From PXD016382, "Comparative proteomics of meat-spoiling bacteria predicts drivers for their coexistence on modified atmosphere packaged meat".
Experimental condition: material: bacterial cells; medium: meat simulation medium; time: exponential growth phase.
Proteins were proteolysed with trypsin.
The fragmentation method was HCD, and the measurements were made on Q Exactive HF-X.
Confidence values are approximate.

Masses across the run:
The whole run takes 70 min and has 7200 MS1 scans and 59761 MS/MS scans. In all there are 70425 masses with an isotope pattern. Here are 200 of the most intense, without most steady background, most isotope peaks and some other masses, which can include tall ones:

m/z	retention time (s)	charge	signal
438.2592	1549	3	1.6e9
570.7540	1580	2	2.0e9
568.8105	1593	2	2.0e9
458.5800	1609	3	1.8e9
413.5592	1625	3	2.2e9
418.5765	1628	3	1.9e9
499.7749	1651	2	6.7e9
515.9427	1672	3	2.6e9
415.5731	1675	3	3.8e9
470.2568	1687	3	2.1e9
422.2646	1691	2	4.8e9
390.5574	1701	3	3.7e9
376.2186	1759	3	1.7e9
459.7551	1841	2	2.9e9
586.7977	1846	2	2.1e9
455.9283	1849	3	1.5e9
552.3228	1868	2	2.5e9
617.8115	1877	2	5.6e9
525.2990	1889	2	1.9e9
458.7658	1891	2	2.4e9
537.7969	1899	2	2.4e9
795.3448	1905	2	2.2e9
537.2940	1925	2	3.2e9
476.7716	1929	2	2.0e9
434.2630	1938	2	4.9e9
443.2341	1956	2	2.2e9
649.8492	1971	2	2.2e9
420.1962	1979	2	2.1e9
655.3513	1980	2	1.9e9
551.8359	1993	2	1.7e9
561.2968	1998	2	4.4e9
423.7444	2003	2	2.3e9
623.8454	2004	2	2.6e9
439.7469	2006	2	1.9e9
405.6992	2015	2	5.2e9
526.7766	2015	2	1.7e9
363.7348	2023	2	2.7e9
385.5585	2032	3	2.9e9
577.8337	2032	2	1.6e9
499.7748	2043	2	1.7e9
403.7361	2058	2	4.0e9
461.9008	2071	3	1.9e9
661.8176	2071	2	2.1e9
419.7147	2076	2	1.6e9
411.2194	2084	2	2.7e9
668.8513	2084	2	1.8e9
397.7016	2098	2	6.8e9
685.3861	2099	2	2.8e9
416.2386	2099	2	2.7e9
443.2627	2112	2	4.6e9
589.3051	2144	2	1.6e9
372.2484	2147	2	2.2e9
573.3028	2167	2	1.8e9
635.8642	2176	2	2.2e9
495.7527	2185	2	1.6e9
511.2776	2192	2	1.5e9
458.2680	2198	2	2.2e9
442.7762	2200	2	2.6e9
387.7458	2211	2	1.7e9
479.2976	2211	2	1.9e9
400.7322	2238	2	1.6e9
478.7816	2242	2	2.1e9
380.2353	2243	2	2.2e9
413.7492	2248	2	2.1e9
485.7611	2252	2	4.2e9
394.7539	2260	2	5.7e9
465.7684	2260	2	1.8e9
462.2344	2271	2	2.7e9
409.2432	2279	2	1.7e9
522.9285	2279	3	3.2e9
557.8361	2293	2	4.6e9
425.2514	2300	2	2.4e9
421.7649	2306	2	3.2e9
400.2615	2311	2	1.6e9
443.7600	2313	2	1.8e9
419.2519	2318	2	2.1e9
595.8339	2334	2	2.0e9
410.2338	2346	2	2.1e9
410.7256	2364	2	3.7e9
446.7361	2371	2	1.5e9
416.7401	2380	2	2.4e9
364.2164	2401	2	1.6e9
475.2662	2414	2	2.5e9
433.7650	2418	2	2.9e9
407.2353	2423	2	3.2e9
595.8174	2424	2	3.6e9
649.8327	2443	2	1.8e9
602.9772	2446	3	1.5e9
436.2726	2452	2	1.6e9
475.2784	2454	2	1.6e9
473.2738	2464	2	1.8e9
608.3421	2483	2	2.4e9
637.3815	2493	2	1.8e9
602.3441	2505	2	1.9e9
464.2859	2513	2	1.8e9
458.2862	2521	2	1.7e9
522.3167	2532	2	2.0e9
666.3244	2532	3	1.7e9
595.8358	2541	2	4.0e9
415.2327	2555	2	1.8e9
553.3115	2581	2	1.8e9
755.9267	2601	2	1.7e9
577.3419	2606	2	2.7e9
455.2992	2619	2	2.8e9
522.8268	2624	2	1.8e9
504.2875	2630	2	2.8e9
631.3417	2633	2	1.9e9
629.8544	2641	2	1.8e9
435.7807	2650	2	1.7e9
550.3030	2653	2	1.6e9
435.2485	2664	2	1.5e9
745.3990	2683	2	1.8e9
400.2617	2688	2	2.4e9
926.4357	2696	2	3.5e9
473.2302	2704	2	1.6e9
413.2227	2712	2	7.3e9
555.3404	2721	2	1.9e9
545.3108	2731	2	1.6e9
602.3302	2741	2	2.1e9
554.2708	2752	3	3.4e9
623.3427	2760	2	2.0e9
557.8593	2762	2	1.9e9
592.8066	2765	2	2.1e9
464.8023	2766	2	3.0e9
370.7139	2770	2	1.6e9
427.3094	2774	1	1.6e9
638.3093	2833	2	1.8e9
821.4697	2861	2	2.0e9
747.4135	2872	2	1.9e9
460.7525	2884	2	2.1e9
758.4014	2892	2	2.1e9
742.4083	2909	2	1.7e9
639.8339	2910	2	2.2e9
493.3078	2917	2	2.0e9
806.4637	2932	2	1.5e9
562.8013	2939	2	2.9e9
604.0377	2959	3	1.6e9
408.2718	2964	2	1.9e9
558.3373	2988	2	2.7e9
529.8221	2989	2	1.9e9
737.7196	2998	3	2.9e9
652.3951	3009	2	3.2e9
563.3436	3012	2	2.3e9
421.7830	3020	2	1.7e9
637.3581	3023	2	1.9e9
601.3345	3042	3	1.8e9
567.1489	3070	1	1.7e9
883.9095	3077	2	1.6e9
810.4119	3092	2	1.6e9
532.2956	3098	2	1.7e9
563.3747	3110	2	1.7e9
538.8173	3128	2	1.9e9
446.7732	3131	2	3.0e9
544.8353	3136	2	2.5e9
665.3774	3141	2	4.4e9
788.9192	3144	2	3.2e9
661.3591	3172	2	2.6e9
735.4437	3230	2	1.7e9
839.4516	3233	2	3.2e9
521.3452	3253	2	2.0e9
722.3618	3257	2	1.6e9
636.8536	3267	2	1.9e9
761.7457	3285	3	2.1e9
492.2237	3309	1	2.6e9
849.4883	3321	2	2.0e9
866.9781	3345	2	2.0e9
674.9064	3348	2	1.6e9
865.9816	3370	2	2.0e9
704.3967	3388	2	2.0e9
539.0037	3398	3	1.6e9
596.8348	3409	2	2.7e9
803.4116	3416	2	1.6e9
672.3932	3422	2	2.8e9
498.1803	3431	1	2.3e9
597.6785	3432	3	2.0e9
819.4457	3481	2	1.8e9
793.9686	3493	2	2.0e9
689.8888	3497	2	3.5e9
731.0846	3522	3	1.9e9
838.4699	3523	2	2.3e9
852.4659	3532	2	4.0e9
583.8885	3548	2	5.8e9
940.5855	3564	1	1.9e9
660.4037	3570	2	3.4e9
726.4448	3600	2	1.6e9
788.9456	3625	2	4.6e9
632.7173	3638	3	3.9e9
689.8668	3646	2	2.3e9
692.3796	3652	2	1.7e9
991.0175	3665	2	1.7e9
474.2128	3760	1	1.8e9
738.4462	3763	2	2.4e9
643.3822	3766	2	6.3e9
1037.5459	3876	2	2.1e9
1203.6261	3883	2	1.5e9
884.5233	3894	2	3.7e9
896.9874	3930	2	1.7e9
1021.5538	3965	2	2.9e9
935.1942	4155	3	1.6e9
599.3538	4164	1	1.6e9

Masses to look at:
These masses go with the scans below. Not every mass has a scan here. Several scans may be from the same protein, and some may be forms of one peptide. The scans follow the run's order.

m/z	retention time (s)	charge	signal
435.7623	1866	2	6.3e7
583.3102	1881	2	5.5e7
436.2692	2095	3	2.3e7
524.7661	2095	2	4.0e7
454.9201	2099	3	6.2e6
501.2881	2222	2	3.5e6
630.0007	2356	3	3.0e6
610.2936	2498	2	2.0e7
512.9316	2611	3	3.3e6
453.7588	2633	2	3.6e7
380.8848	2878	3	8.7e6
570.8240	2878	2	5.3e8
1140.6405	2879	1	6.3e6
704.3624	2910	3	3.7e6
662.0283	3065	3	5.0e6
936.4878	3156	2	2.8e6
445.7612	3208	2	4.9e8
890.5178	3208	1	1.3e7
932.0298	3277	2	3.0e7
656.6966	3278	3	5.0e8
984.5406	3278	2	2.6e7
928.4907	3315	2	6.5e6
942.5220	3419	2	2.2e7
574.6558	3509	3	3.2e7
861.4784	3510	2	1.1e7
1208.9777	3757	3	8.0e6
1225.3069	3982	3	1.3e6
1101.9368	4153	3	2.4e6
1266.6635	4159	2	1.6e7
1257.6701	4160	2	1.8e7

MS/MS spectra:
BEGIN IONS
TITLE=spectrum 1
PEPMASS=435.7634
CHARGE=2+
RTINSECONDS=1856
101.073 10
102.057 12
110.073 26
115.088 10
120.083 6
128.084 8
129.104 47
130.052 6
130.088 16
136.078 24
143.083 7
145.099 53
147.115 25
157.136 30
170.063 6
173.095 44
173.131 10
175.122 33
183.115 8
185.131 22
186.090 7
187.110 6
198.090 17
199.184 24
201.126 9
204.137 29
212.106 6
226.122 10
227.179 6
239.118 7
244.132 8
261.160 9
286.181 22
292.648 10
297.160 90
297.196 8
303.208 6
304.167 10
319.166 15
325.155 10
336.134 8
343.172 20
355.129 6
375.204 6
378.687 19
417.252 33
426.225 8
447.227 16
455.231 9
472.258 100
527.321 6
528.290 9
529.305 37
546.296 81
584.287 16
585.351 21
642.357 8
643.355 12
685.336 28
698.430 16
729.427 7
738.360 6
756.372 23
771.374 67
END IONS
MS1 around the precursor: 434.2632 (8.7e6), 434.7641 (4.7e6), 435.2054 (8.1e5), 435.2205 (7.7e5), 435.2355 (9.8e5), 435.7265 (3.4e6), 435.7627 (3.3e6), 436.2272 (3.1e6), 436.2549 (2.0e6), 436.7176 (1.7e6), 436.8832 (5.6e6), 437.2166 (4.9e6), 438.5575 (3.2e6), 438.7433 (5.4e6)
Fragment ions:
y1 147.115
y2 261.160
y3 375.204
y4 472.258
y6 698.430
b2 173.095
b3 286.181
y1-H2O 129.104
y1-NH3 130.088
y2-NH3 244.132
y4-NH3 455.231
a2 145.099
First choice: TAIIPNNK
Confidence: very high
From: L-lactate dehydrogenase (ldh, A0A2X0QQL6)

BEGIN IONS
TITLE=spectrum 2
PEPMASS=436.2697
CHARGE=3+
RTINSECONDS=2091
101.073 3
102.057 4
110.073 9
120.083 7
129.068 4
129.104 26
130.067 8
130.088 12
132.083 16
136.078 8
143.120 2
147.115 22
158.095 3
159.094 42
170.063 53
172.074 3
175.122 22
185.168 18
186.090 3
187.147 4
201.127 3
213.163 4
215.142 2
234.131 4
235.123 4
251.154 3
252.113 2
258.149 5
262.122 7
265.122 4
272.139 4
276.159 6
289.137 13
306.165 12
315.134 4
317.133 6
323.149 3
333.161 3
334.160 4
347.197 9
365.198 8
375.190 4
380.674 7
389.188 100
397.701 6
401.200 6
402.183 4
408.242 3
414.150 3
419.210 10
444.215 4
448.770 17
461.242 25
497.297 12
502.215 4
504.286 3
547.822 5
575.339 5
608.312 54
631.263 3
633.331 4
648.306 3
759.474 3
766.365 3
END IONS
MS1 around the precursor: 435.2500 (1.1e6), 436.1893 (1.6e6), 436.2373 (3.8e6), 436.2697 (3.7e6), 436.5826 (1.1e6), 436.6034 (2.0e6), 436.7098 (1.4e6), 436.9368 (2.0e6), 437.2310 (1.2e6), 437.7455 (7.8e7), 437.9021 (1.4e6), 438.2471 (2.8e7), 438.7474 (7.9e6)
Fragment ions:
y1 147.115
y6 759.474
y7++ 448.770
y8++ 497.297
y9++ 547.822
b2 213.163
y1-H2O 129.104
y1-NH3 130.088
a2 185.168
imm. E 102.057
imm. H 110.073
First choice: VITPHLEEIKK
Confidence: very high
From: Endolytic murein transglycosylase (mltG, A0A1D2LB22)

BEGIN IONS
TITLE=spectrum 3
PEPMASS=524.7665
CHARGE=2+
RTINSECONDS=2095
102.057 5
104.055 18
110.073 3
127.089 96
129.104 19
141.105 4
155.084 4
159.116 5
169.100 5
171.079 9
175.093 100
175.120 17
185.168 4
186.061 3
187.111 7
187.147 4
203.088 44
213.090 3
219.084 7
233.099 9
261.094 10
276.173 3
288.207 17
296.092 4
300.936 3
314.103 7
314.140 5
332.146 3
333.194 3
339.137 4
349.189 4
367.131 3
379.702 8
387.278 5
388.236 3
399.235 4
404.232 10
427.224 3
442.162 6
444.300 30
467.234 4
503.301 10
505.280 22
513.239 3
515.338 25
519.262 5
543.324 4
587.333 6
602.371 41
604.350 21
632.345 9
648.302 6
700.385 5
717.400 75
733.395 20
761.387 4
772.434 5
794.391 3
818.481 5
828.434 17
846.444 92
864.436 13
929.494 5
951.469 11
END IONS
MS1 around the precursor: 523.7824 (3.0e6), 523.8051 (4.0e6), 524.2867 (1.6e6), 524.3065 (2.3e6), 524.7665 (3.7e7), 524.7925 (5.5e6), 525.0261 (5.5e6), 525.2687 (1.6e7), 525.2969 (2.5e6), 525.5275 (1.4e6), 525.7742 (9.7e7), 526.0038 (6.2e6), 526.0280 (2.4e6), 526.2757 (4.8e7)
Fragment ions:
y1 175.120
y2 288.207
y3 387.278
y4 444.300
y5 515.338
y6 602.371
y7 717.400
y8 846.444
b2 203.088
y8-H2O 828.434
a2 175.093
ME-CO internal 233.099
ME internal 261.094
imm. E 102.057
imm. M 104.055
First choice: AMEN(+0.98)SAGVLR
Confidence: very high
From: L-lactate dehydrogenase (ldh, A0A2X0QQL6)

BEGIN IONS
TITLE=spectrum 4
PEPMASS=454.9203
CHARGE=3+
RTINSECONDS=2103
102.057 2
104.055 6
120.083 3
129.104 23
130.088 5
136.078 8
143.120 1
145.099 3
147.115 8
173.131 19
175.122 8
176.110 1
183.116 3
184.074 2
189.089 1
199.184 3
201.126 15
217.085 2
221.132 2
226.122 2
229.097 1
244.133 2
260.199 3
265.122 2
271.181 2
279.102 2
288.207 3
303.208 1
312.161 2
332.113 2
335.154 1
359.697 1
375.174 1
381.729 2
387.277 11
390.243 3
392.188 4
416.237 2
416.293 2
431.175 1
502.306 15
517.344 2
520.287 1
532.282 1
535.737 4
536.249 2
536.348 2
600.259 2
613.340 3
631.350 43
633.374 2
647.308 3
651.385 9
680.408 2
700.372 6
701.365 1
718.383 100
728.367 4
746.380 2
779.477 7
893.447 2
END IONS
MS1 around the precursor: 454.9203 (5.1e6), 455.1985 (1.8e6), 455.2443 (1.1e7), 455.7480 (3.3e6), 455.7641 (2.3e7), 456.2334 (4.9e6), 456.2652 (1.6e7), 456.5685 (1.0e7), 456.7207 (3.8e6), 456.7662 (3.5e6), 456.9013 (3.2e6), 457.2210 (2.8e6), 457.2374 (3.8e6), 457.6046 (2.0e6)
Fragment ions:
y1 147.115
y5 532.282
y6 647.308
y7 746.380
y8 893.447
b7++ 416.237
y1-H2O 129.104
y1-NH3 130.088
y2-NH3 201.126
y7-H2O 728.367
a2 199.184
imm. E 102.057
imm. F 120.083
First choice: IIDKFVN(+0.98)GEQAK
Confidence: high
From: Endolytic murein transglycosylase (mltG, A0A1D2LB22)

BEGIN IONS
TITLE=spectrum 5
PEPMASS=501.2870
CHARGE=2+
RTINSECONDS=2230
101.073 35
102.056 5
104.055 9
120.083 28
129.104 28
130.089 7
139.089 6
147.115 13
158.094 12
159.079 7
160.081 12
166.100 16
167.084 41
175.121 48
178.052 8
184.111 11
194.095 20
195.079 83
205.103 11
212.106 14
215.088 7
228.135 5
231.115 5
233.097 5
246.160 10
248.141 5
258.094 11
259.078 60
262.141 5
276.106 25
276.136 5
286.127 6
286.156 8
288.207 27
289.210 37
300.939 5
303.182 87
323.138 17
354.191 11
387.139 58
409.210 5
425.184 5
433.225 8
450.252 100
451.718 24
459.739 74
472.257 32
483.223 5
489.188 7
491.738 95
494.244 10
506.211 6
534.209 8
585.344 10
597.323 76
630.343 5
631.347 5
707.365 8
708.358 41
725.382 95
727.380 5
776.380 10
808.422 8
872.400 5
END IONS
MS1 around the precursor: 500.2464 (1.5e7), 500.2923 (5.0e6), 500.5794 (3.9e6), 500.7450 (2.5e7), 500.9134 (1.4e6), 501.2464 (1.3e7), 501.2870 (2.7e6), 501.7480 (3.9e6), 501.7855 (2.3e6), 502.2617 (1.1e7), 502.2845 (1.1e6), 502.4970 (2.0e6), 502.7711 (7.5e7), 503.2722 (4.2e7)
Fragment ions:
y1 147.115
y4 472.257
y5 585.344
b2 233.097
y1-NH3 130.089
b2-H2O 215.088
b3-H2O 286.127
a2 205.103
a3 276.136
imm. M 104.055
First choice: MTAIIPNNK
Confidence: high
From: L-lactate dehydrogenase (ldh, A0A2X0QQL6)

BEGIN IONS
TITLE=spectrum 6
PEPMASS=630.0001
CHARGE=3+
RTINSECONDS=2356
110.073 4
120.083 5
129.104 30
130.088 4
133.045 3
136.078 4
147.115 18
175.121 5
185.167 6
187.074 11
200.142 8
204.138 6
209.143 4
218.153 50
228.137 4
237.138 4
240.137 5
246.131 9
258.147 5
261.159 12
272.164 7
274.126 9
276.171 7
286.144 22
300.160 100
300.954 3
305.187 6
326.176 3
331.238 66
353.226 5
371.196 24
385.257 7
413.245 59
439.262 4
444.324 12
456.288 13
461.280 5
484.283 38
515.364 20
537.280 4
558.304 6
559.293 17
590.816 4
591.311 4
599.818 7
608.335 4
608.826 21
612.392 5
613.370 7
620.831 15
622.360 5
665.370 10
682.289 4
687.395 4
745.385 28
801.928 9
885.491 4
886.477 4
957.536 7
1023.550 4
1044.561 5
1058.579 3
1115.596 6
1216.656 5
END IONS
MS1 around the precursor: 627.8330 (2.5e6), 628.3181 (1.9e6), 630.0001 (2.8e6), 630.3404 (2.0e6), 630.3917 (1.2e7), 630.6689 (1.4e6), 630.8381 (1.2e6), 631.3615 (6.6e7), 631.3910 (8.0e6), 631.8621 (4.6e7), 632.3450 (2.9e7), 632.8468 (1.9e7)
Fragment ions:
y1 175.121
y2 276.171
y5 559.293
y10 1044.561
y11 1115.596
y11++ 558.304
y12 1216.656
y12++ 608.826
y13++ 665.370
y14++ 745.385
y15++ 801.928
b2 187.074
b3 286.144
y12-H2O++ 599.818
a3 258.147
imm. C(cam) 133.045
First choice: ADVIC(+57.02)ITAGTAQKPGETR
Confidence: very high
From: L-lactate dehydrogenase (ldh, A0A2X0QQL6)

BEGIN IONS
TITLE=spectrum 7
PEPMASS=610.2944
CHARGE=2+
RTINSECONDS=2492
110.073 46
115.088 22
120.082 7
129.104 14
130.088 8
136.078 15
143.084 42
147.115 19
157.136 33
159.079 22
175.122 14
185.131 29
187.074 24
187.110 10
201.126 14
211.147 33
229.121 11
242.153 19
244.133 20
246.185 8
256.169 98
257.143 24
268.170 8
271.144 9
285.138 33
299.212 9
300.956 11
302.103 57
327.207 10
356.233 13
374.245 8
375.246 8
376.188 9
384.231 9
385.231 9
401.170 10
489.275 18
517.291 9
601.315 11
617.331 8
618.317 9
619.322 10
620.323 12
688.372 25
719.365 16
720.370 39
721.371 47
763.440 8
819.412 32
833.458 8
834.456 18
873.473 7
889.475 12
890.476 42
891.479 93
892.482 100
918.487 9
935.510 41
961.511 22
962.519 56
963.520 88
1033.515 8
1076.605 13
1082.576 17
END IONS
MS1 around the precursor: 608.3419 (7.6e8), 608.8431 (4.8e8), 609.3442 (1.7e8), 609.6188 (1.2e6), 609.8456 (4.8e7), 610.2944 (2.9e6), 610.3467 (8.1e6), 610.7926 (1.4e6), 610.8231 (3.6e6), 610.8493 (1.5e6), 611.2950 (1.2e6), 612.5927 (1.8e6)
Fragment ions:
y1 147.115
y3 376.188
y4 489.275
y5 617.331
y6 688.372
y7 819.412
y8 918.487
y9 1033.515
b2 187.074
b3 302.103
b4 401.170
y1-H2O 129.104
y1-NH3 130.088
y2-H2O 244.133
a2 159.079
First choice: DADVMAQLNDK
Confidence: very high
From: Endolytic murein transglycosylase (mltG, A0A1D2LB22)

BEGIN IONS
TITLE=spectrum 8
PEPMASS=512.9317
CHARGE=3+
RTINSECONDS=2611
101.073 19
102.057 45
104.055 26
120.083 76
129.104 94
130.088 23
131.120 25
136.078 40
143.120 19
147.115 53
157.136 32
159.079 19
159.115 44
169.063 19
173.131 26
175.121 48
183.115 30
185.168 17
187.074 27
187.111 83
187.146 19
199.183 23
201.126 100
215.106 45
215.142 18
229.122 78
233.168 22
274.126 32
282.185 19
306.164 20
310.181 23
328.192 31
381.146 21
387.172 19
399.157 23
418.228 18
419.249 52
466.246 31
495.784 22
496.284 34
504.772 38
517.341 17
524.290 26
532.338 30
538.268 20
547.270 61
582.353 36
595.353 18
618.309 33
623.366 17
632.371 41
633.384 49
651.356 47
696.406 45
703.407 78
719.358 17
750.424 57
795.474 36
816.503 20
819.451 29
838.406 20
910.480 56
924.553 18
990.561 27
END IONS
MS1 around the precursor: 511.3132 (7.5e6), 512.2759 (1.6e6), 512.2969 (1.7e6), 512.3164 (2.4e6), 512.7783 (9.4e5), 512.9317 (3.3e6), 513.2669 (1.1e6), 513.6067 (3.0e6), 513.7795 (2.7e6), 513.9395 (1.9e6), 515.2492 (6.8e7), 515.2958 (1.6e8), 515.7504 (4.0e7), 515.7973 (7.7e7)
Fragment ions:
y1 147.115
y4 517.341
y5 632.371
y6 703.407
y9 990.561
y9++ 495.784
y1-H2O 129.104
y1-NH3 130.088
b2-NH3 169.063
b4-NH3 399.157
a1 101.073
imm. E 102.057
imm. M 104.055
First choice: QGETMSSLADELKK
Confidence: high
From: Endolytic murein transglycosylase (mltG, A0A1D2LB22)

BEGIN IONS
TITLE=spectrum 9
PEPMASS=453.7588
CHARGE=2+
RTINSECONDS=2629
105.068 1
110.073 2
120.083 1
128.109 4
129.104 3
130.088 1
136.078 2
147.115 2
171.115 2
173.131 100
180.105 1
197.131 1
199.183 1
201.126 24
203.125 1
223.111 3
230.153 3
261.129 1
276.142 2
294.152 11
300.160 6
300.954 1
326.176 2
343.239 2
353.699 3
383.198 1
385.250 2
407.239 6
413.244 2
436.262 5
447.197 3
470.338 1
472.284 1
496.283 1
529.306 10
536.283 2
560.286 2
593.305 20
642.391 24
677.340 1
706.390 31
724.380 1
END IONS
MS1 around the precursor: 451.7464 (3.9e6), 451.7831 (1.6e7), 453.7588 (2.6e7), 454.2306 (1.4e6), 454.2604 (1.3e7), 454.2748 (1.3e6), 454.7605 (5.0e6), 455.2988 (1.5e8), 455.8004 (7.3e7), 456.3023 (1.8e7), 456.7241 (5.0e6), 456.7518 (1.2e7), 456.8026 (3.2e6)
Fragment ions:
y1 147.115
y2 294.152
y3 407.239
y4 536.283
y5 593.305
y6 706.390
y6++ 353.699
b2 201.126
y1-H2O 129.104
y1-NH3 130.088
y2-CH4SO 230.153
y2-H2O 276.142
y3-CH4SO 343.239
y4-CH4SO 472.284
y5-CH4SO 529.306
y6-CH4SO 642.391
a2 173.131
LG internal 171.115
IM(+15.99) internal 261.129
LGE internal 300.160
ILGE internal 413.244
GEIM(+15.99) internal 447.197
First choice: SILGEIM(+15.99)K
Confidence: very high
From: L-lactate dehydrogenase (ldh, A0A2X0QQL6)

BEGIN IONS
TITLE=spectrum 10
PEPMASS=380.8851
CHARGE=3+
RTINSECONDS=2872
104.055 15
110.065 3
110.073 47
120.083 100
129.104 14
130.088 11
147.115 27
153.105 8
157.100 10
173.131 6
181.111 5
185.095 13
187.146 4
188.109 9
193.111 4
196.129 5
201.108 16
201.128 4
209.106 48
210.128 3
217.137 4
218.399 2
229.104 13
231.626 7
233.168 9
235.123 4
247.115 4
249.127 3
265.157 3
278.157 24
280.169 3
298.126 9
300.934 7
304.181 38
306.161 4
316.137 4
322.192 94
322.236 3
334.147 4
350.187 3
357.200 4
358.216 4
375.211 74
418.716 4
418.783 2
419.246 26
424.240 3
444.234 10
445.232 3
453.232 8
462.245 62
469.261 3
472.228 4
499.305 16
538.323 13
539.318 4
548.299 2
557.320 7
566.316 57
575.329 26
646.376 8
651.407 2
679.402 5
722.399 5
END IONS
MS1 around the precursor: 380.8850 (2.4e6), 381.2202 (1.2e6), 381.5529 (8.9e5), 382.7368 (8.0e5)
Fragment ions:
y1 147.115
y2 278.157
y3 375.211
y3++ 188.109
y4 462.245
y4++ 231.626
y5 575.329
y6 722.399
b2 209.106
b3 322.192
b4 419.246
b4++ 210.128
b5 566.316
b6 679.402
y1-H2O 129.104
y1-NH3 130.088
y3-H2O 357.200
y4-H2O 444.234
y5-H2O 557.320
b3-H2O 304.181
a2 181.111
a5 538.323
a6 651.407
SP-CO internal 157.100
LS-CO internal 173.131
SP internal 185.095
PM-CO internal 201.108
LS internal 201.128
PM internal 229.104
SPM-H2O internal 298.126
SPM internal 316.137
LPF internal 358.216
imm. M 104.055
imm. H 110.073
imm. F 120.083
First choice: HALPFLSPMK
Confidence: very high
From: L-lactate dehydrogenase (ldh, A0A2X0QQL6)

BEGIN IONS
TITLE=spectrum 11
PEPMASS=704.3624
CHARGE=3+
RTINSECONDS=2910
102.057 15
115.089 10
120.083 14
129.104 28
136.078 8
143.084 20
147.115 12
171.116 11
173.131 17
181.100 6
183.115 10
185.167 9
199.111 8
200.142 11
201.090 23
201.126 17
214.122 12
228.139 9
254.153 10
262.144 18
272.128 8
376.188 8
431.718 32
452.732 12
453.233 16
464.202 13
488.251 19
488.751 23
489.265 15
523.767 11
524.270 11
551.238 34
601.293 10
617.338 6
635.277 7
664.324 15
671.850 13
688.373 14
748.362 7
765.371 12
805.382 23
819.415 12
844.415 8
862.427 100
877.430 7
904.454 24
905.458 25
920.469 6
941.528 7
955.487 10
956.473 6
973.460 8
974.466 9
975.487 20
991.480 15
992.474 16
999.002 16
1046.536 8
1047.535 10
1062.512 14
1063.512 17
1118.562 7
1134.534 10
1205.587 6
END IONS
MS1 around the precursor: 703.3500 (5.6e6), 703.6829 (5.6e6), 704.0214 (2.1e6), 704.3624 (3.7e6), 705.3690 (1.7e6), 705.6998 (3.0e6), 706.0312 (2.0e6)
Fragment ions:
y1 147.115
y2 262.144
y3 376.188
y5 617.338
y6 688.373
y7 819.415
y17++ 955.487
y18++ 999.002
b2 201.126
y1-H2O 129.104
y11-H2O++ 601.293
b2-H2O 183.115
b3-H2O 254.153
a2 173.131
imm. Y 136.078
First choice: ISAYTNLKDADVMAQLNDK as its M+1 isotope
Confidence: high
From: Endolytic murein transglycosylase (mltG, A0A1D2LB22)

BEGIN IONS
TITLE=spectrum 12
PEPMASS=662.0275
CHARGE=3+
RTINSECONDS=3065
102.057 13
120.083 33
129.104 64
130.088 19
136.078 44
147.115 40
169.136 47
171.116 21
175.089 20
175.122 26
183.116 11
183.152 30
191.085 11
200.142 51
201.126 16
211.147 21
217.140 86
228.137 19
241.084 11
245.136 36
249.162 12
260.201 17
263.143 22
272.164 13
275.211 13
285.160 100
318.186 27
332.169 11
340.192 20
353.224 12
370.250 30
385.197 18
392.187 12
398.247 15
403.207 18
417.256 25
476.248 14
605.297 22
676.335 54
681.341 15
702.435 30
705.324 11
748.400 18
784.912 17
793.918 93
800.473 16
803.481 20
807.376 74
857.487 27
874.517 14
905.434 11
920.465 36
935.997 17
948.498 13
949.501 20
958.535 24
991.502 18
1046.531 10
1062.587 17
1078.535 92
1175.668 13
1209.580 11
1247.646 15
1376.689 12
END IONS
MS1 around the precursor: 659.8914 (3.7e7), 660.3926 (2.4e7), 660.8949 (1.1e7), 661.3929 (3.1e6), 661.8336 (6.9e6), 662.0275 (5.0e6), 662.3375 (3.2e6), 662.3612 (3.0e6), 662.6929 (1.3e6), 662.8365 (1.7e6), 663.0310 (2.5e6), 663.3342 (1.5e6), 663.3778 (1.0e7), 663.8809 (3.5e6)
Fragment ions:
y1 147.115
y2 275.211
y8 857.487
y9 958.535
y11 1247.646
y12 1376.689
y14++ 793.918
y17++ 935.997
b2 171.116
b3 285.160
b4 398.247
y1-H2O 129.104
y1-NH3 130.088
y14-H2O++ 784.912
a4 370.250
PIE internal 340.192
imm. E 102.057
First choice: IGNLPIESW(+15.99)TGPLDAEKK
Confidence: moderate
From: L-lactate dehydrogenase (ldh, A0A2X0QQL6), if the peptide is right

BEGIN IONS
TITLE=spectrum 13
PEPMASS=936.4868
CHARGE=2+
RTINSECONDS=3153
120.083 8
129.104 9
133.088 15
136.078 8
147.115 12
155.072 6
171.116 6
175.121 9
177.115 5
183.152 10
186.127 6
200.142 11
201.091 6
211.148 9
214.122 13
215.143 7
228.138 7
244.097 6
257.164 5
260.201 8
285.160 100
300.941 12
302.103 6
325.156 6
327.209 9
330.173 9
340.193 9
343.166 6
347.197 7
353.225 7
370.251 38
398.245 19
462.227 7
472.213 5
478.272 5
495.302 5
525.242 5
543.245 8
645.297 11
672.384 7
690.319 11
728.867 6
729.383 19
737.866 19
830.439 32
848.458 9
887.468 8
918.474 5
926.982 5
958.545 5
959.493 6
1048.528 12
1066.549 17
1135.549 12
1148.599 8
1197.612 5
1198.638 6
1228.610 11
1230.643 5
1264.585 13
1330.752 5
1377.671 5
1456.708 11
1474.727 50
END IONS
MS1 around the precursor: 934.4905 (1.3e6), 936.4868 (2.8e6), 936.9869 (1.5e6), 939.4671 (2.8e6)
Fragment ions:
y1 147.115
y3 347.197
y4 462.227
y7 729.383
y8 830.439
y10 1135.549
y11 1264.585
y12 1377.671
y13 1474.727
y13++ 737.866
b2 171.116
b3 285.160
b4 398.245
b5 495.302
y1-H2O 129.104
y3-NH3 330.173
y13-H2O 1456.708
y13-H2O++ 728.867
b5-NH3 478.272
a3 257.164
a4 370.251
LP-CO internal 183.152
NL-CO internal 200.142
AE internal 201.091
LP internal 211.148
NL internal 228.138
PIE internal 340.193
PIESW(+31.99) internal 645.297
First choice: IGNLPIESW(+31.99)TGPLDAEK
Confidence: high
From: L-lactate dehydrogenase (ldh, A0A2X0QQL6)

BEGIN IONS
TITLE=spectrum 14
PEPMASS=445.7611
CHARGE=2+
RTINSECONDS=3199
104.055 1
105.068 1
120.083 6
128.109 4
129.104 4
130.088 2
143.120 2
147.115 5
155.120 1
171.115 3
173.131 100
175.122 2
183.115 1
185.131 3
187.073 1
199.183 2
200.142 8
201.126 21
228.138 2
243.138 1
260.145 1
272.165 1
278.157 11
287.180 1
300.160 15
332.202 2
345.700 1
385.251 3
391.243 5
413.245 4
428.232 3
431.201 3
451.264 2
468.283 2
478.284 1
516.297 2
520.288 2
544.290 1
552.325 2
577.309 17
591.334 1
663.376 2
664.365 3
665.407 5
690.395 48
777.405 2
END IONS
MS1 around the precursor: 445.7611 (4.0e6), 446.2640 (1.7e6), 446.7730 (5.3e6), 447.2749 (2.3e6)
Against scan 9, this peptide measures about 16.00 Da lighter. Recurring here: scan 9's b2 and y1. Moved by the same mass: scan 9's y2 to 278.157, y3 to 391.243, y4 to 520.288, y5 to 577.309, y6 to 690.395.
Fragment ions:
y1 147.115
y2 278.157
y3 391.243
y4 520.288
y5 577.309
y6 690.395
y6++ 345.700
b2 201.126
y1-H2O 129.104
y1-NH3 130.088
y2-H2O 260.145
b2-H2O 183.115
a2 173.131
LG-CO internal 143.120
LG internal 171.115
GE internal 187.073
EI internal 243.138
LGE internal 300.160
ILGE internal 413.245
GEIM internal 431.201
imm. M 104.055
First choice: SILGEIMK
Confidence: very high
From: L-lactate dehydrogenase (ldh, A0A2X0QQL6)

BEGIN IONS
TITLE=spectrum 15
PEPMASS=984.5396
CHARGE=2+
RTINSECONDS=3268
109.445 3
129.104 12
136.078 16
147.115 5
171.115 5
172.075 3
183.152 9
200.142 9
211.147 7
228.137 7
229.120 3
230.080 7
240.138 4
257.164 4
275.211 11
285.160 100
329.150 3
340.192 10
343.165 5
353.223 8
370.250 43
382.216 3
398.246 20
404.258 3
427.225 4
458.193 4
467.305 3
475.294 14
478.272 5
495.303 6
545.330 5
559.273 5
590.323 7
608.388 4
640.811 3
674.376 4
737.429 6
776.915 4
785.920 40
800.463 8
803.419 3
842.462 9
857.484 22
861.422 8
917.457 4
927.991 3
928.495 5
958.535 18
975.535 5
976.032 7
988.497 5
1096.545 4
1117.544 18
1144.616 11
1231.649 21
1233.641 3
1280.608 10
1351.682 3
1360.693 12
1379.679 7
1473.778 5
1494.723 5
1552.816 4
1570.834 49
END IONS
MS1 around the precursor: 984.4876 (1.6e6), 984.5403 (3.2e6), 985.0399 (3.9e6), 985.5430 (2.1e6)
Compared with scan 13, this peptide measures about 96.11 Da heavier. Recurring here: that scan's b2, b3, b4, b5 and y1. Moved by the same mass, divided by the ion's charge: scan 13's y10 to 1231.649 (y11 here), y11 to 1360.693 (y12 here), y12 to 1473.778 (y13 here), y13 to 1570.834 (y14 here), y13++ to 785.920 (y14++ here).
Fragment ions:
y1 147.115
y2 275.211
y3 404.258
y4 475.294
y5 590.323
y7 800.463
y8 857.484
y9 958.535
y10 1144.616
y11 1231.649
y12 1360.693
y13 1473.778
y14 1570.834
y14++ 785.920
y15++ 842.462
y17++ 927.991
b2 171.115
b3 285.160
b4 398.246
b5 495.303
b6 608.388
b7 737.429
y1-H2O 129.104
y14-H2O 1552.816
y14-H2O++ 776.915
b5-NH3 478.272
a3 257.164
a4 370.250
a5 467.305
precursor-H2O++ 975.535
precursor-NH3++ 976.032
GN internal 172.075
LP-CO internal 183.152
NL-CO internal 200.142
LP internal 211.147
NL internal 228.137
LD internal 229.120
PIE internal 340.192
GNLP internal 382.216
PIES internal 427.225
y17++ isotope 928.495
First choice: IGNLPIESWTGPLDAEKK
Confidence: very high
From: L-lactate dehydrogenase (ldh, A0A2X0QQL6)

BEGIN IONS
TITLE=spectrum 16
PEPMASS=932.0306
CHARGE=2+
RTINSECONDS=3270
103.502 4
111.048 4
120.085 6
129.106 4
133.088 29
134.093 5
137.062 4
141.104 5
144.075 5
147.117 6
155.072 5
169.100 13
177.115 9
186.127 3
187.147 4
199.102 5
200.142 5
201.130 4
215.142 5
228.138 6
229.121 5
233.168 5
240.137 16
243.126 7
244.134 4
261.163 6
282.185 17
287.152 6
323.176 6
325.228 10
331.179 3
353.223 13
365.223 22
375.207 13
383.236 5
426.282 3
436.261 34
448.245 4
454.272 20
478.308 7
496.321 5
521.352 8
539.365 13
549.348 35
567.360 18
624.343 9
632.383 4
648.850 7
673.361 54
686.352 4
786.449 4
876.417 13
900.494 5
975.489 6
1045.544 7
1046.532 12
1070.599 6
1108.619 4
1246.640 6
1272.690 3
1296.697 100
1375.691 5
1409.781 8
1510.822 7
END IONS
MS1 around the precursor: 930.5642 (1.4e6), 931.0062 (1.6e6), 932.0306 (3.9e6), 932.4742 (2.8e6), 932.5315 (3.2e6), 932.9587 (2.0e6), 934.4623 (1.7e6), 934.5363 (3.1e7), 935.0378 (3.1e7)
Fragment ions:
y1 147.117
y4 448.245
y6 673.361
y7 786.449
y8 900.494
y10 1070.599
y12 1296.697
y12++ 648.850
y13 1409.781
y14 1510.822
b2 169.100
b3 240.137
b4 353.223
b5 454.272
b6 567.360
b5-H2O 436.261
b6-H2O 549.348
a2 141.104
a4 325.228
a6 539.365
LT-CO internal 187.147
LN-CO internal 200.142
LT internal 215.142
LN internal 228.138
PAL internal 282.185
PALT internal 383.236
PALTI internal 496.321
PEGLNI internal 624.343
First choice: APALTIPEGLNIPQTAEK
Confidence: very high
From: Endolytic murein transglycosylase (mltG, A0A1D2LB22)

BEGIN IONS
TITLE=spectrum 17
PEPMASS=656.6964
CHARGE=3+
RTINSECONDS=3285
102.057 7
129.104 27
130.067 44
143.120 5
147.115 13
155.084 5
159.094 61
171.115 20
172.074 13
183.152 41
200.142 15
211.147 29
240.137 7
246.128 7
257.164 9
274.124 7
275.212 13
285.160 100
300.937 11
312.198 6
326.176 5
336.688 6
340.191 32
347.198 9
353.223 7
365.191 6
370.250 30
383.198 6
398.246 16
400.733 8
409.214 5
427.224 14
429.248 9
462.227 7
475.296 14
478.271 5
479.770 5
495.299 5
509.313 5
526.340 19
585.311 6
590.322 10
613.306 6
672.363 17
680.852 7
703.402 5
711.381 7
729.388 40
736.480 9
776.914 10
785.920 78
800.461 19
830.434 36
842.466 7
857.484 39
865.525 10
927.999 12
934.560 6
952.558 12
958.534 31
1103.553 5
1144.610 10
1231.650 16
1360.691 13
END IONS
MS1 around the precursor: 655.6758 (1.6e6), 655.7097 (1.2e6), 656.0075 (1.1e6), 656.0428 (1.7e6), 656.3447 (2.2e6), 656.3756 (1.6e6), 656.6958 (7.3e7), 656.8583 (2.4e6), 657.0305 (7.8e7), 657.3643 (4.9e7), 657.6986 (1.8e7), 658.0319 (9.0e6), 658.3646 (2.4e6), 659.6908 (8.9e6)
The same neutral mass as scan 15, at another charge and at about the same time. Shared peaks include scan 15's y8, y9, y10, y11, y12, y14++, y15++ and y17++.
Fragment ions:
y1 147.115
y2 275.212
y4 475.296
y5 590.322
y6 703.402
y7 800.461
y7++ 400.733
y8 857.484
y8++ 429.248
y9 958.534
y9++ 479.770
y10 1144.610
y11 1231.650
y12 1360.691
y12++ 680.852
y14++ 785.920
y15++ 842.466
y17++ 927.999
b2 171.115
b3 285.160
b4 398.246
b5 495.299
y1-H2O 129.104
y14-H2O++ 776.914
b5-NH3 478.271
a2 143.120
a3 257.164
a4 370.250
GP internal 155.084
GN internal 172.074
LP-CO internal 183.152
LP internal 211.147
SW-CO internal 246.128
SW internal 274.124
PLD internal 326.176
PIE internal 340.191
GPLD internal 383.198
PIES internal 427.224
PIESW internal 613.306
imm. E 102.057
imm. W 159.094
First choice: IGNLPIESWTGPLDAEKK
Confidence: very high
From: L-lactate dehydrogenase (ldh, A0A2X0QQL6)

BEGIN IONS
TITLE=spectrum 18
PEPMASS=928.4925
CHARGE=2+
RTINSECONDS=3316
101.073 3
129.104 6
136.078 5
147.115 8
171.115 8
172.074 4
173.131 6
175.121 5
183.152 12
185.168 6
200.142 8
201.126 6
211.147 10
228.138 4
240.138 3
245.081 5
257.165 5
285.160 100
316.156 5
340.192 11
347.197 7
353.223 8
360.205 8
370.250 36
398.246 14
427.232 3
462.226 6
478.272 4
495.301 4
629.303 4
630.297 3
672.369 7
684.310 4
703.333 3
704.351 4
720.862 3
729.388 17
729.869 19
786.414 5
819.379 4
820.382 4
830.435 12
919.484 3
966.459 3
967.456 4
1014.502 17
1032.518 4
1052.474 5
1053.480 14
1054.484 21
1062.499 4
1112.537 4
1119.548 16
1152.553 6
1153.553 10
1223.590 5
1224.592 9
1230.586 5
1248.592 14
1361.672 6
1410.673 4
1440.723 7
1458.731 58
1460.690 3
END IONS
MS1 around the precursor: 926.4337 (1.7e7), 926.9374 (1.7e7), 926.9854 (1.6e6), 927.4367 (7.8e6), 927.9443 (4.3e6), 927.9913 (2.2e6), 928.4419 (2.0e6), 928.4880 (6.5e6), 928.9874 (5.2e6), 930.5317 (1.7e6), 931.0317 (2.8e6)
Compared with scan 13, this peptide measures about 15.99 Da lighter. Shared peaks include that scan's b3, b4, b5, y1, y3, y4, y7 and y8. Shifted by that mass, divided by the ion's charge: scan 13's y10 to 1119.548, y11 to 1248.592, y12 to 1361.672, y13 to 1458.731, y13++ to 729.869.
Fragment ions:
y1 147.115
y3 347.197
y4 462.226
y6 672.369
y7 729.388
y8 830.435
y9 1032.518
y10 1119.548
y11 1248.592
y12 1361.672
y13 1458.731
y13++ 729.869
y14++ 786.414
b2 171.115
b3 285.160
b4 398.246
b5 495.301
y1-H2O 129.104
y9-H2O 1014.502
y11-H2O 1230.586
y13-H2O 1440.723
y13-H2O++ 720.862
b5-NH3 478.272
a3 257.165
a4 370.250
precursor-H2O++ 919.484
GN internal 172.074
LP-CO internal 183.152
NL-CO internal 200.142
LP internal 211.147
NL internal 228.138
PIE internal 340.192
PIESW(+15.99) internal 629.303
First choice: IGNLPIESW(+15.99)TGPLDAEK
Confidence: high
From: L-lactate dehydrogenase (ldh, A0A2X0QQL6)

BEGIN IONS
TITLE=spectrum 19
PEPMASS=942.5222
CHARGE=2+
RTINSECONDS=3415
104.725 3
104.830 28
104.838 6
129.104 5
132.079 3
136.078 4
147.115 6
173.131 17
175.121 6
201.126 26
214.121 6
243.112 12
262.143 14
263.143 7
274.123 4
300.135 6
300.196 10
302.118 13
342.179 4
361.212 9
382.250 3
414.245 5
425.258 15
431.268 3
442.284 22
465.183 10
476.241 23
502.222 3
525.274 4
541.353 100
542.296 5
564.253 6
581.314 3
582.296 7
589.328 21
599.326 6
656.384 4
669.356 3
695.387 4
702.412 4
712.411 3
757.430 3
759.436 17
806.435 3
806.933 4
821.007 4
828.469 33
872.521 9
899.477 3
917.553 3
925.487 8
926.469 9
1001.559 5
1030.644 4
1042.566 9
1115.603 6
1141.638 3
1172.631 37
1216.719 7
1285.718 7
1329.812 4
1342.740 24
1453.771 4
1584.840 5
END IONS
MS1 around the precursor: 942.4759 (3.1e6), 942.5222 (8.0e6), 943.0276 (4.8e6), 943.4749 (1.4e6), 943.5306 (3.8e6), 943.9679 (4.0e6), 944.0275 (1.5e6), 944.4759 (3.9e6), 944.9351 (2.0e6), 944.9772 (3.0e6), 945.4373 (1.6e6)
Fragment ions:
y1 147.115
y2 262.143
y3 361.212
y4 476.241
y5 589.328
y6 702.412
y7 759.436
y8 872.521
y9 1001.559
y10 1115.603
y11 1172.631
y12 1285.718
y13 1342.740
y15 1584.840
b2 201.126
b3 300.196
b4 414.245
b5 542.296
b6 599.326
b7 712.411
y1-H2O 129.104
y14-NH3 1453.771
b5-NH3 525.274
b6-H2O 581.314
b6-NH3 582.296
b7-NH3 695.387
a2 173.131
VN internal 214.121
NQ internal 243.112
NQG internal 300.135
VNQ internal 342.179
First choice: SLVNQGIGNELGIIDVDK
Confidence: very high
From: L-lactate dehydrogenase (ldh, A0A2X0QQL6)

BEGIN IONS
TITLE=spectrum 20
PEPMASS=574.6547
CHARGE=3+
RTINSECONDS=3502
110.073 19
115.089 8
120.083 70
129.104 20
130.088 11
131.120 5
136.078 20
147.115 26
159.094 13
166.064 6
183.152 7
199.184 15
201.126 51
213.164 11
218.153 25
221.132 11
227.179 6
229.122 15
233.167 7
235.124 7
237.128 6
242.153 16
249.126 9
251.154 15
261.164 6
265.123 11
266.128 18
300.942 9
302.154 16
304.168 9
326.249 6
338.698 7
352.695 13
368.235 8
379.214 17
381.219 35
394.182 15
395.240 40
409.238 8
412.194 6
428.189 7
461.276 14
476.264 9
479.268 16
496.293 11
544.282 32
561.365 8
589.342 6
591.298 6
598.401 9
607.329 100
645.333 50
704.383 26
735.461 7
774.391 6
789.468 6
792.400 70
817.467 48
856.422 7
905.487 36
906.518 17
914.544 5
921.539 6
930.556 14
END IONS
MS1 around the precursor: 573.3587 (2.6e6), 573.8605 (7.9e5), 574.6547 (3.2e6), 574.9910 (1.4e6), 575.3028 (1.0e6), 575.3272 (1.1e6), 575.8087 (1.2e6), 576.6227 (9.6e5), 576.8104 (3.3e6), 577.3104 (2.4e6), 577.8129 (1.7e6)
Fragment ions:
y1 147.115
y2 218.153
y3 381.219
y4 544.282
y5 645.333
y6 792.400
y7 905.487
b2 229.122
b4 479.268
b5 607.329
b5++ 304.168
b6 704.383
b6++ 352.695
b7 817.467
b7++ 409.238
b8 930.556
y1-H2O 129.104
y1-NH3 130.088
y6-H2O 774.391
a2 201.126
a7 789.468
LI-CO internal 199.184
FT-CO internal 221.132
LI internal 227.179
IF-CO internal 233.167
TY-CO internal 237.128
FT internal 249.126
IH internal 251.154
IF internal 261.164
TY internal 265.123
HQ internal 266.128
IHQ internal 379.214
FTY-H2O internal 394.182
FTY internal 412.194
TYY internal 428.189
imm. H 110.073
imm. F 120.083
imm. Y 136.078
First choice: DLIHQPLIFTYYAK
Confidence: very high
From: Endolytic murein transglycosylase (mltG, A0A1D2LB22)

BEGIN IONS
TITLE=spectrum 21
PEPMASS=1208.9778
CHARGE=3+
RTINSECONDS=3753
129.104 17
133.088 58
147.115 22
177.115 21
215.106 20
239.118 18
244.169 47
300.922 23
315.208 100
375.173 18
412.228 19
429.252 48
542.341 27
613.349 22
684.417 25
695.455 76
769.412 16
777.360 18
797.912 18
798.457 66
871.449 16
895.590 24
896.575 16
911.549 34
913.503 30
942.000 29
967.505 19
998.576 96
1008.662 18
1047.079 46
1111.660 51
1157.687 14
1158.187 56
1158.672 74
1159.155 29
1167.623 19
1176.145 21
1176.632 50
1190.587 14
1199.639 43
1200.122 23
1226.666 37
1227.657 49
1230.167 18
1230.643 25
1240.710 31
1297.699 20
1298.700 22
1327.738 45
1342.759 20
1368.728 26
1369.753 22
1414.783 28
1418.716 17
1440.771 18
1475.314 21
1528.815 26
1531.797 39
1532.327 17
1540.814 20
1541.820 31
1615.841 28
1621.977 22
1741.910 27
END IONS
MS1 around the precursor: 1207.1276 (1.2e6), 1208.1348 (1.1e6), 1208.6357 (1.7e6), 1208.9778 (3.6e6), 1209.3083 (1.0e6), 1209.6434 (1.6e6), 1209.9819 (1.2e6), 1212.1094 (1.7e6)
Fragment ions:
y1 147.115
y3 315.208
y4 429.252
y5 542.341
y7 684.417
y8 798.457
y9 911.549
y10 998.576
y11 1111.660
y12 1240.710
y13 1327.738
y14 1414.783
y15 1528.815
y16 1615.841
y18++ 913.503
y19++ 942.000
y21++ 1047.079
y26++ 1342.759
b2 215.106
b7 777.360
b15 1741.910
b15++ 871.449
b29++ 1541.820
y1-H2O 129.104
y4-NH3 412.228
PYN internal 375.173
First choice: VDSPYNTYLIDHLPIGPISNSSELSINAALNPAK as its M+1 isotope
Confidence: very high
From: Endolytic murein transglycosylase (mltG, A0A1D2LB22)

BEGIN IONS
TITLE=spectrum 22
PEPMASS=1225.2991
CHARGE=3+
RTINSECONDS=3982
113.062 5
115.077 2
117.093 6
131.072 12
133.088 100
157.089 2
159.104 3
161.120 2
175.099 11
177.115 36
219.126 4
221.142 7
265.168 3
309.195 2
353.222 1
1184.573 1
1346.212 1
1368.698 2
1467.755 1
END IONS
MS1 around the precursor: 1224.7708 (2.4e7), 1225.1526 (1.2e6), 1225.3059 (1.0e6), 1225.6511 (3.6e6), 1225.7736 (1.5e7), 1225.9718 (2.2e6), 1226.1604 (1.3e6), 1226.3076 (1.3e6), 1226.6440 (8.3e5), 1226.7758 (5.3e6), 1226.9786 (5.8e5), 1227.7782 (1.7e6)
Fragment ions:
y24++ 1346.212
y26-NH3++ 1467.755
First choice: YPLEGYLFPATYTFPVGDKPTVQQIAEEMIQK
Confidence: low
From: Endolytic murein transglycosylase (mltG, A0A1D2LB22), if the peptide is right

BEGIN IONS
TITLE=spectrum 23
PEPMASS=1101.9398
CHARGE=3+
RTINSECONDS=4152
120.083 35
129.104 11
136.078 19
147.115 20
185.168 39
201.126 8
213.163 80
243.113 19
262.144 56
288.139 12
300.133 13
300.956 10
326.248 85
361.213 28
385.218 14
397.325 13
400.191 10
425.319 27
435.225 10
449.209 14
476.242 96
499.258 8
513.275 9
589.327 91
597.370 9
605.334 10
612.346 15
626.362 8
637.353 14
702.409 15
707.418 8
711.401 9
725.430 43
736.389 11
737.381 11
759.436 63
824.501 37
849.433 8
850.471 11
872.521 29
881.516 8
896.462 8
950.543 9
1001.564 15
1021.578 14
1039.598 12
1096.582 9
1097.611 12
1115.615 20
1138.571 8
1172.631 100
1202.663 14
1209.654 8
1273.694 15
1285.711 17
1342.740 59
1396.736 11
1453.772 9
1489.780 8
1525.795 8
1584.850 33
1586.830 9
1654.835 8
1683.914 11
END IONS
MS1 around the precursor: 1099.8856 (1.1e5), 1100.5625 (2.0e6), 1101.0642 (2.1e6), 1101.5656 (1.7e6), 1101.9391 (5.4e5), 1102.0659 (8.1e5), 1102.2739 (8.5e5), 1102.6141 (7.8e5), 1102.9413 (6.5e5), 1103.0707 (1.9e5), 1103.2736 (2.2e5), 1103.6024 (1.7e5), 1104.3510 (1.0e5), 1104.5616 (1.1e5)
Against scan 19, the neutral mass is about 1419.77 Da heavier. The peaks in common include that scan's y7, y8, y9, y10, y11, y12, y13 and y15.
Fragment ions:
y1 147.115
y2 262.144
y3 361.213
y4 476.242
y5 589.327
y6 702.409
y7 759.436
y8 872.521
y9 1001.564
y10 1115.615
y11 1172.631
y12 1285.711
y13 1342.740
y15 1584.850
y16 1683.914
y30++ 1489.780
b2 213.163
b3 326.248
b4 425.319
b6 597.370
b8 725.430
b9 824.501
b10 881.516
b12 1039.598
b13 1202.663
b14 1273.694
y1-H2O 129.104
y14-NH3 1453.772
b8-H2O 707.418
b11-H2O 950.543
b12-H2O 1021.578
a2 185.168
a4 397.325
SL internal 201.126
NQ internal 243.113
NQG internal 300.133
imm. F 120.083
imm. Y 136.078
First choice: VILVGDGAVGSAYAFSLVNQGIGNELGIIDVDK
Confidence: very high
From: L-lactate dehydrogenase (ldh, A0A2X0QQL6)

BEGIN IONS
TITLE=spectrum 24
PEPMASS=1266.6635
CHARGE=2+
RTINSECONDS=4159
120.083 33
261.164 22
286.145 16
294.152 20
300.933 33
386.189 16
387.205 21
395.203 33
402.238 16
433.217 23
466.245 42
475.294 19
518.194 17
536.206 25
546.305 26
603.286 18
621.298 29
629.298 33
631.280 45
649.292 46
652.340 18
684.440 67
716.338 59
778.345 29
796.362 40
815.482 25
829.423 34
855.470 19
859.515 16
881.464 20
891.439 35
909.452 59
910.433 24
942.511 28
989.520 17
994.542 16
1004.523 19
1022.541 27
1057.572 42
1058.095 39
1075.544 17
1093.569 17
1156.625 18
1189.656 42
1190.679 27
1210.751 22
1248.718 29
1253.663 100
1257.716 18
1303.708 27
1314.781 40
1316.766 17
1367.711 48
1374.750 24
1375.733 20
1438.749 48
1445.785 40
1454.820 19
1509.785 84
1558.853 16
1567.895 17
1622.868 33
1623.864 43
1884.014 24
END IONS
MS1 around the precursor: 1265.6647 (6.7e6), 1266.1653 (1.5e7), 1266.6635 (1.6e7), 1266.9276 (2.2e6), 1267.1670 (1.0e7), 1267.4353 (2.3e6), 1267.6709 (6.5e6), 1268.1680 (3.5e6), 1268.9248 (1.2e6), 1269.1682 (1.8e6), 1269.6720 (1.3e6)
Fragment ions:
y2 294.152
y3 395.203
y5 629.298
y6 716.338
y7 829.423
y8 942.511
y11 1253.663
y12 1367.711
y13 1438.749
y14 1509.785
y15 1622.868
b5 536.206
b6 649.292
b7 796.362
b8 909.452
b9 1022.541
b10 1093.569
y4-CH4SO 402.238
y6-CH4SO 652.340
y11-CH4SO 1189.656
y12-CH4SO 1303.708
y13-CH4SO 1374.750
y14-CH4SO 1445.785
b5-H2O 518.194
b6-H2O 631.280
b7-H2O 778.345
b8-H2O 891.439
b9-H2O 1004.523
a6 621.298
a9 994.542
IF internal 261.164
N(+0.98)GI internal 286.145
FN(+0.98)GI internal 433.217
imm. F 120.083
y15 isotope 1623.864
First choice: TDFN(+0.98)GIFLIAANPVDILSYATM(+15.99)K as its M+1 isotope
Confidence: high
From: L-lactate dehydrogenase (ldh, A0A2X0QQL6)

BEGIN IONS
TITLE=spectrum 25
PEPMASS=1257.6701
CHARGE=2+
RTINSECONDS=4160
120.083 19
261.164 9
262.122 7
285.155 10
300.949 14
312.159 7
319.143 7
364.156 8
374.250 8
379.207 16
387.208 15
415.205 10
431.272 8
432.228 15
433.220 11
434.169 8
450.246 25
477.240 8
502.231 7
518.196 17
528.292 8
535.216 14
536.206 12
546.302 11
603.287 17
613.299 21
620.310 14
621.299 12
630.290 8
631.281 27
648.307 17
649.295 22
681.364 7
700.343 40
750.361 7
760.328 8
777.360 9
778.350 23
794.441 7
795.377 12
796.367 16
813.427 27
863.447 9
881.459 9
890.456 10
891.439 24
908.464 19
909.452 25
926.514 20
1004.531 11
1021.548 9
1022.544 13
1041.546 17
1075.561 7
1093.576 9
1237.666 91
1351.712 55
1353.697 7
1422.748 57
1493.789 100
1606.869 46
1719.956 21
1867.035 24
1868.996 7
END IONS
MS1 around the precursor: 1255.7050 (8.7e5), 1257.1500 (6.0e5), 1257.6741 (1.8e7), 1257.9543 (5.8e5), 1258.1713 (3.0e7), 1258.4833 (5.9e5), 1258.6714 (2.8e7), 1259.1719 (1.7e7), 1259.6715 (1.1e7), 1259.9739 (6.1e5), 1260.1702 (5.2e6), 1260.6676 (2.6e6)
Fragment ions:
y3 379.207
y4 450.246
y6 700.343
y7 813.427
y8 926.514
y9 1041.546
y11 1237.666
y12 1351.712
y13 1422.748
y14 1493.789
y15 1606.869
y16 1719.956
y17 1867.035
b3 364.156
b5 535.216
b6 648.307
b7 795.377
b8 908.464
b9 1021.548
y4-H2O 432.228
y4-NH3 433.220
b5-NH3 518.196
b6-H2O 630.290
b6-NH3 631.281
b7-H2O 777.360
b7-NH3 778.350
b8-H2O 890.456
b8-NH3 891.439
b9-NH3 1004.531
b10-NH3 1075.561
a6 620.310
IF internal 261.164
FN internal 262.122
PVD internal 312.159
FNG internal 319.143
IFL internal 374.250
GIFL internal 431.272
imm. F 120.083
First choice: TDFNGIFLIAANPVDILSYATMK
Confidence: very high
From: L-lactate dehydrogenase (ldh, A0A2X0QQL6)

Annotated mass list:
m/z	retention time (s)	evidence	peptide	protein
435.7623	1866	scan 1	TAIIPNNK	ldh
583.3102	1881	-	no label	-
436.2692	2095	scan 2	VITPHLEEIKK	mltG
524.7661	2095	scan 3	AMEN(+0.98)SAGVLR	ldh
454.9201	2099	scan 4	IIDKFVN(+0.98)GEQAK	mltG
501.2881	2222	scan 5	MTAIIPNNK	ldh
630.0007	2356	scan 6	ADVIC(+57.02)ITAGTAQKPGETR	ldh
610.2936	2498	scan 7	DADVMAQLNDK	mltG
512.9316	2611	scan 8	QGETMSSLADELKK	mltG
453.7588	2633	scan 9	SILGEIM(+15.99)K	ldh
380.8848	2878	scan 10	HALPFLSPMK	ldh
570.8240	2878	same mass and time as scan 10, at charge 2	HALPFLSPMK	ldh
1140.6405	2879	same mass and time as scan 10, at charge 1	HALPFLSPMK	ldh
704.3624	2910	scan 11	ISAYTNLKDADVMAQLNDK as its M+1 isotope	mltG
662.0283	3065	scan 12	IGNLPIESW(+15.99)TGPLDAEKK (uncertain)	ldh, if the peptide is right
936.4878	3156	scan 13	IGNLPIESW(+31.99)TGPLDAEK	ldh
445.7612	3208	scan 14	SILGEIMK	ldh
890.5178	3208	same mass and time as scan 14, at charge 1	SILGEIMK	ldh
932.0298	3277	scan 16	APALTIPEGLNIPQTAEK	mltG
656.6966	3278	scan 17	IGNLPIESWTGPLDAEKK	ldh
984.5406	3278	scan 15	IGNLPIESWTGPLDAEKK	ldh
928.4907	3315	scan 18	IGNLPIESW(+15.99)TGPLDAEK	ldh
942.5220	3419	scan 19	SLVNQGIGNELGIIDVDK	ldh
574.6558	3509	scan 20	DLIHQPLIFTYYAK	mltG
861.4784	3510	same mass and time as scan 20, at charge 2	DLIHQPLIFTYYAK	mltG
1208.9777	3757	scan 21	VDSPYNTYLIDHLPIGPISNSSELSINAALNPAK as its M+1 isotope	mltG
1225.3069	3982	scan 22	YPLEGYLFPATYTFPVGDKPTVQQIAEEMIQK (uncertain)	mltG, if the peptide is right
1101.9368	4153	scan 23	VILVGDGAVGSAYAFSLVNQGIGNELGIIDVDK	ldh
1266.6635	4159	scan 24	TDFN(+0.98)GIFLIAANPVDILSYATM(+15.99)K as its M+1 isotope	ldh
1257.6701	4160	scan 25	TDFNGIFLIAANPVDILSYATMK	ldh

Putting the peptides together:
- Scans 1, 3, 5, 6, 9, 10, 13, 14, 15, 17, 18, 19, 23, 24 and 25: 11 peptides of L-lactate dehydrogenase (ldh, A0A2X0QQL6). These scans cover residues 1-9, 11-43, 55-64, 76-93, 106-136, 193-210 and 298-307 of its 321 residues. Scan 12 may belong here too.
- Scans 2, 4, 7, 8, 11, 16, 20 and 21: 8 peptides of Endolytic murein transglycosylase (mltG, A0A1D2LB22). These scans cover residues 54-67, 69-82, 105-153, 213-223 and 290-323 of its 356 residues. Scan 22 may belong here too.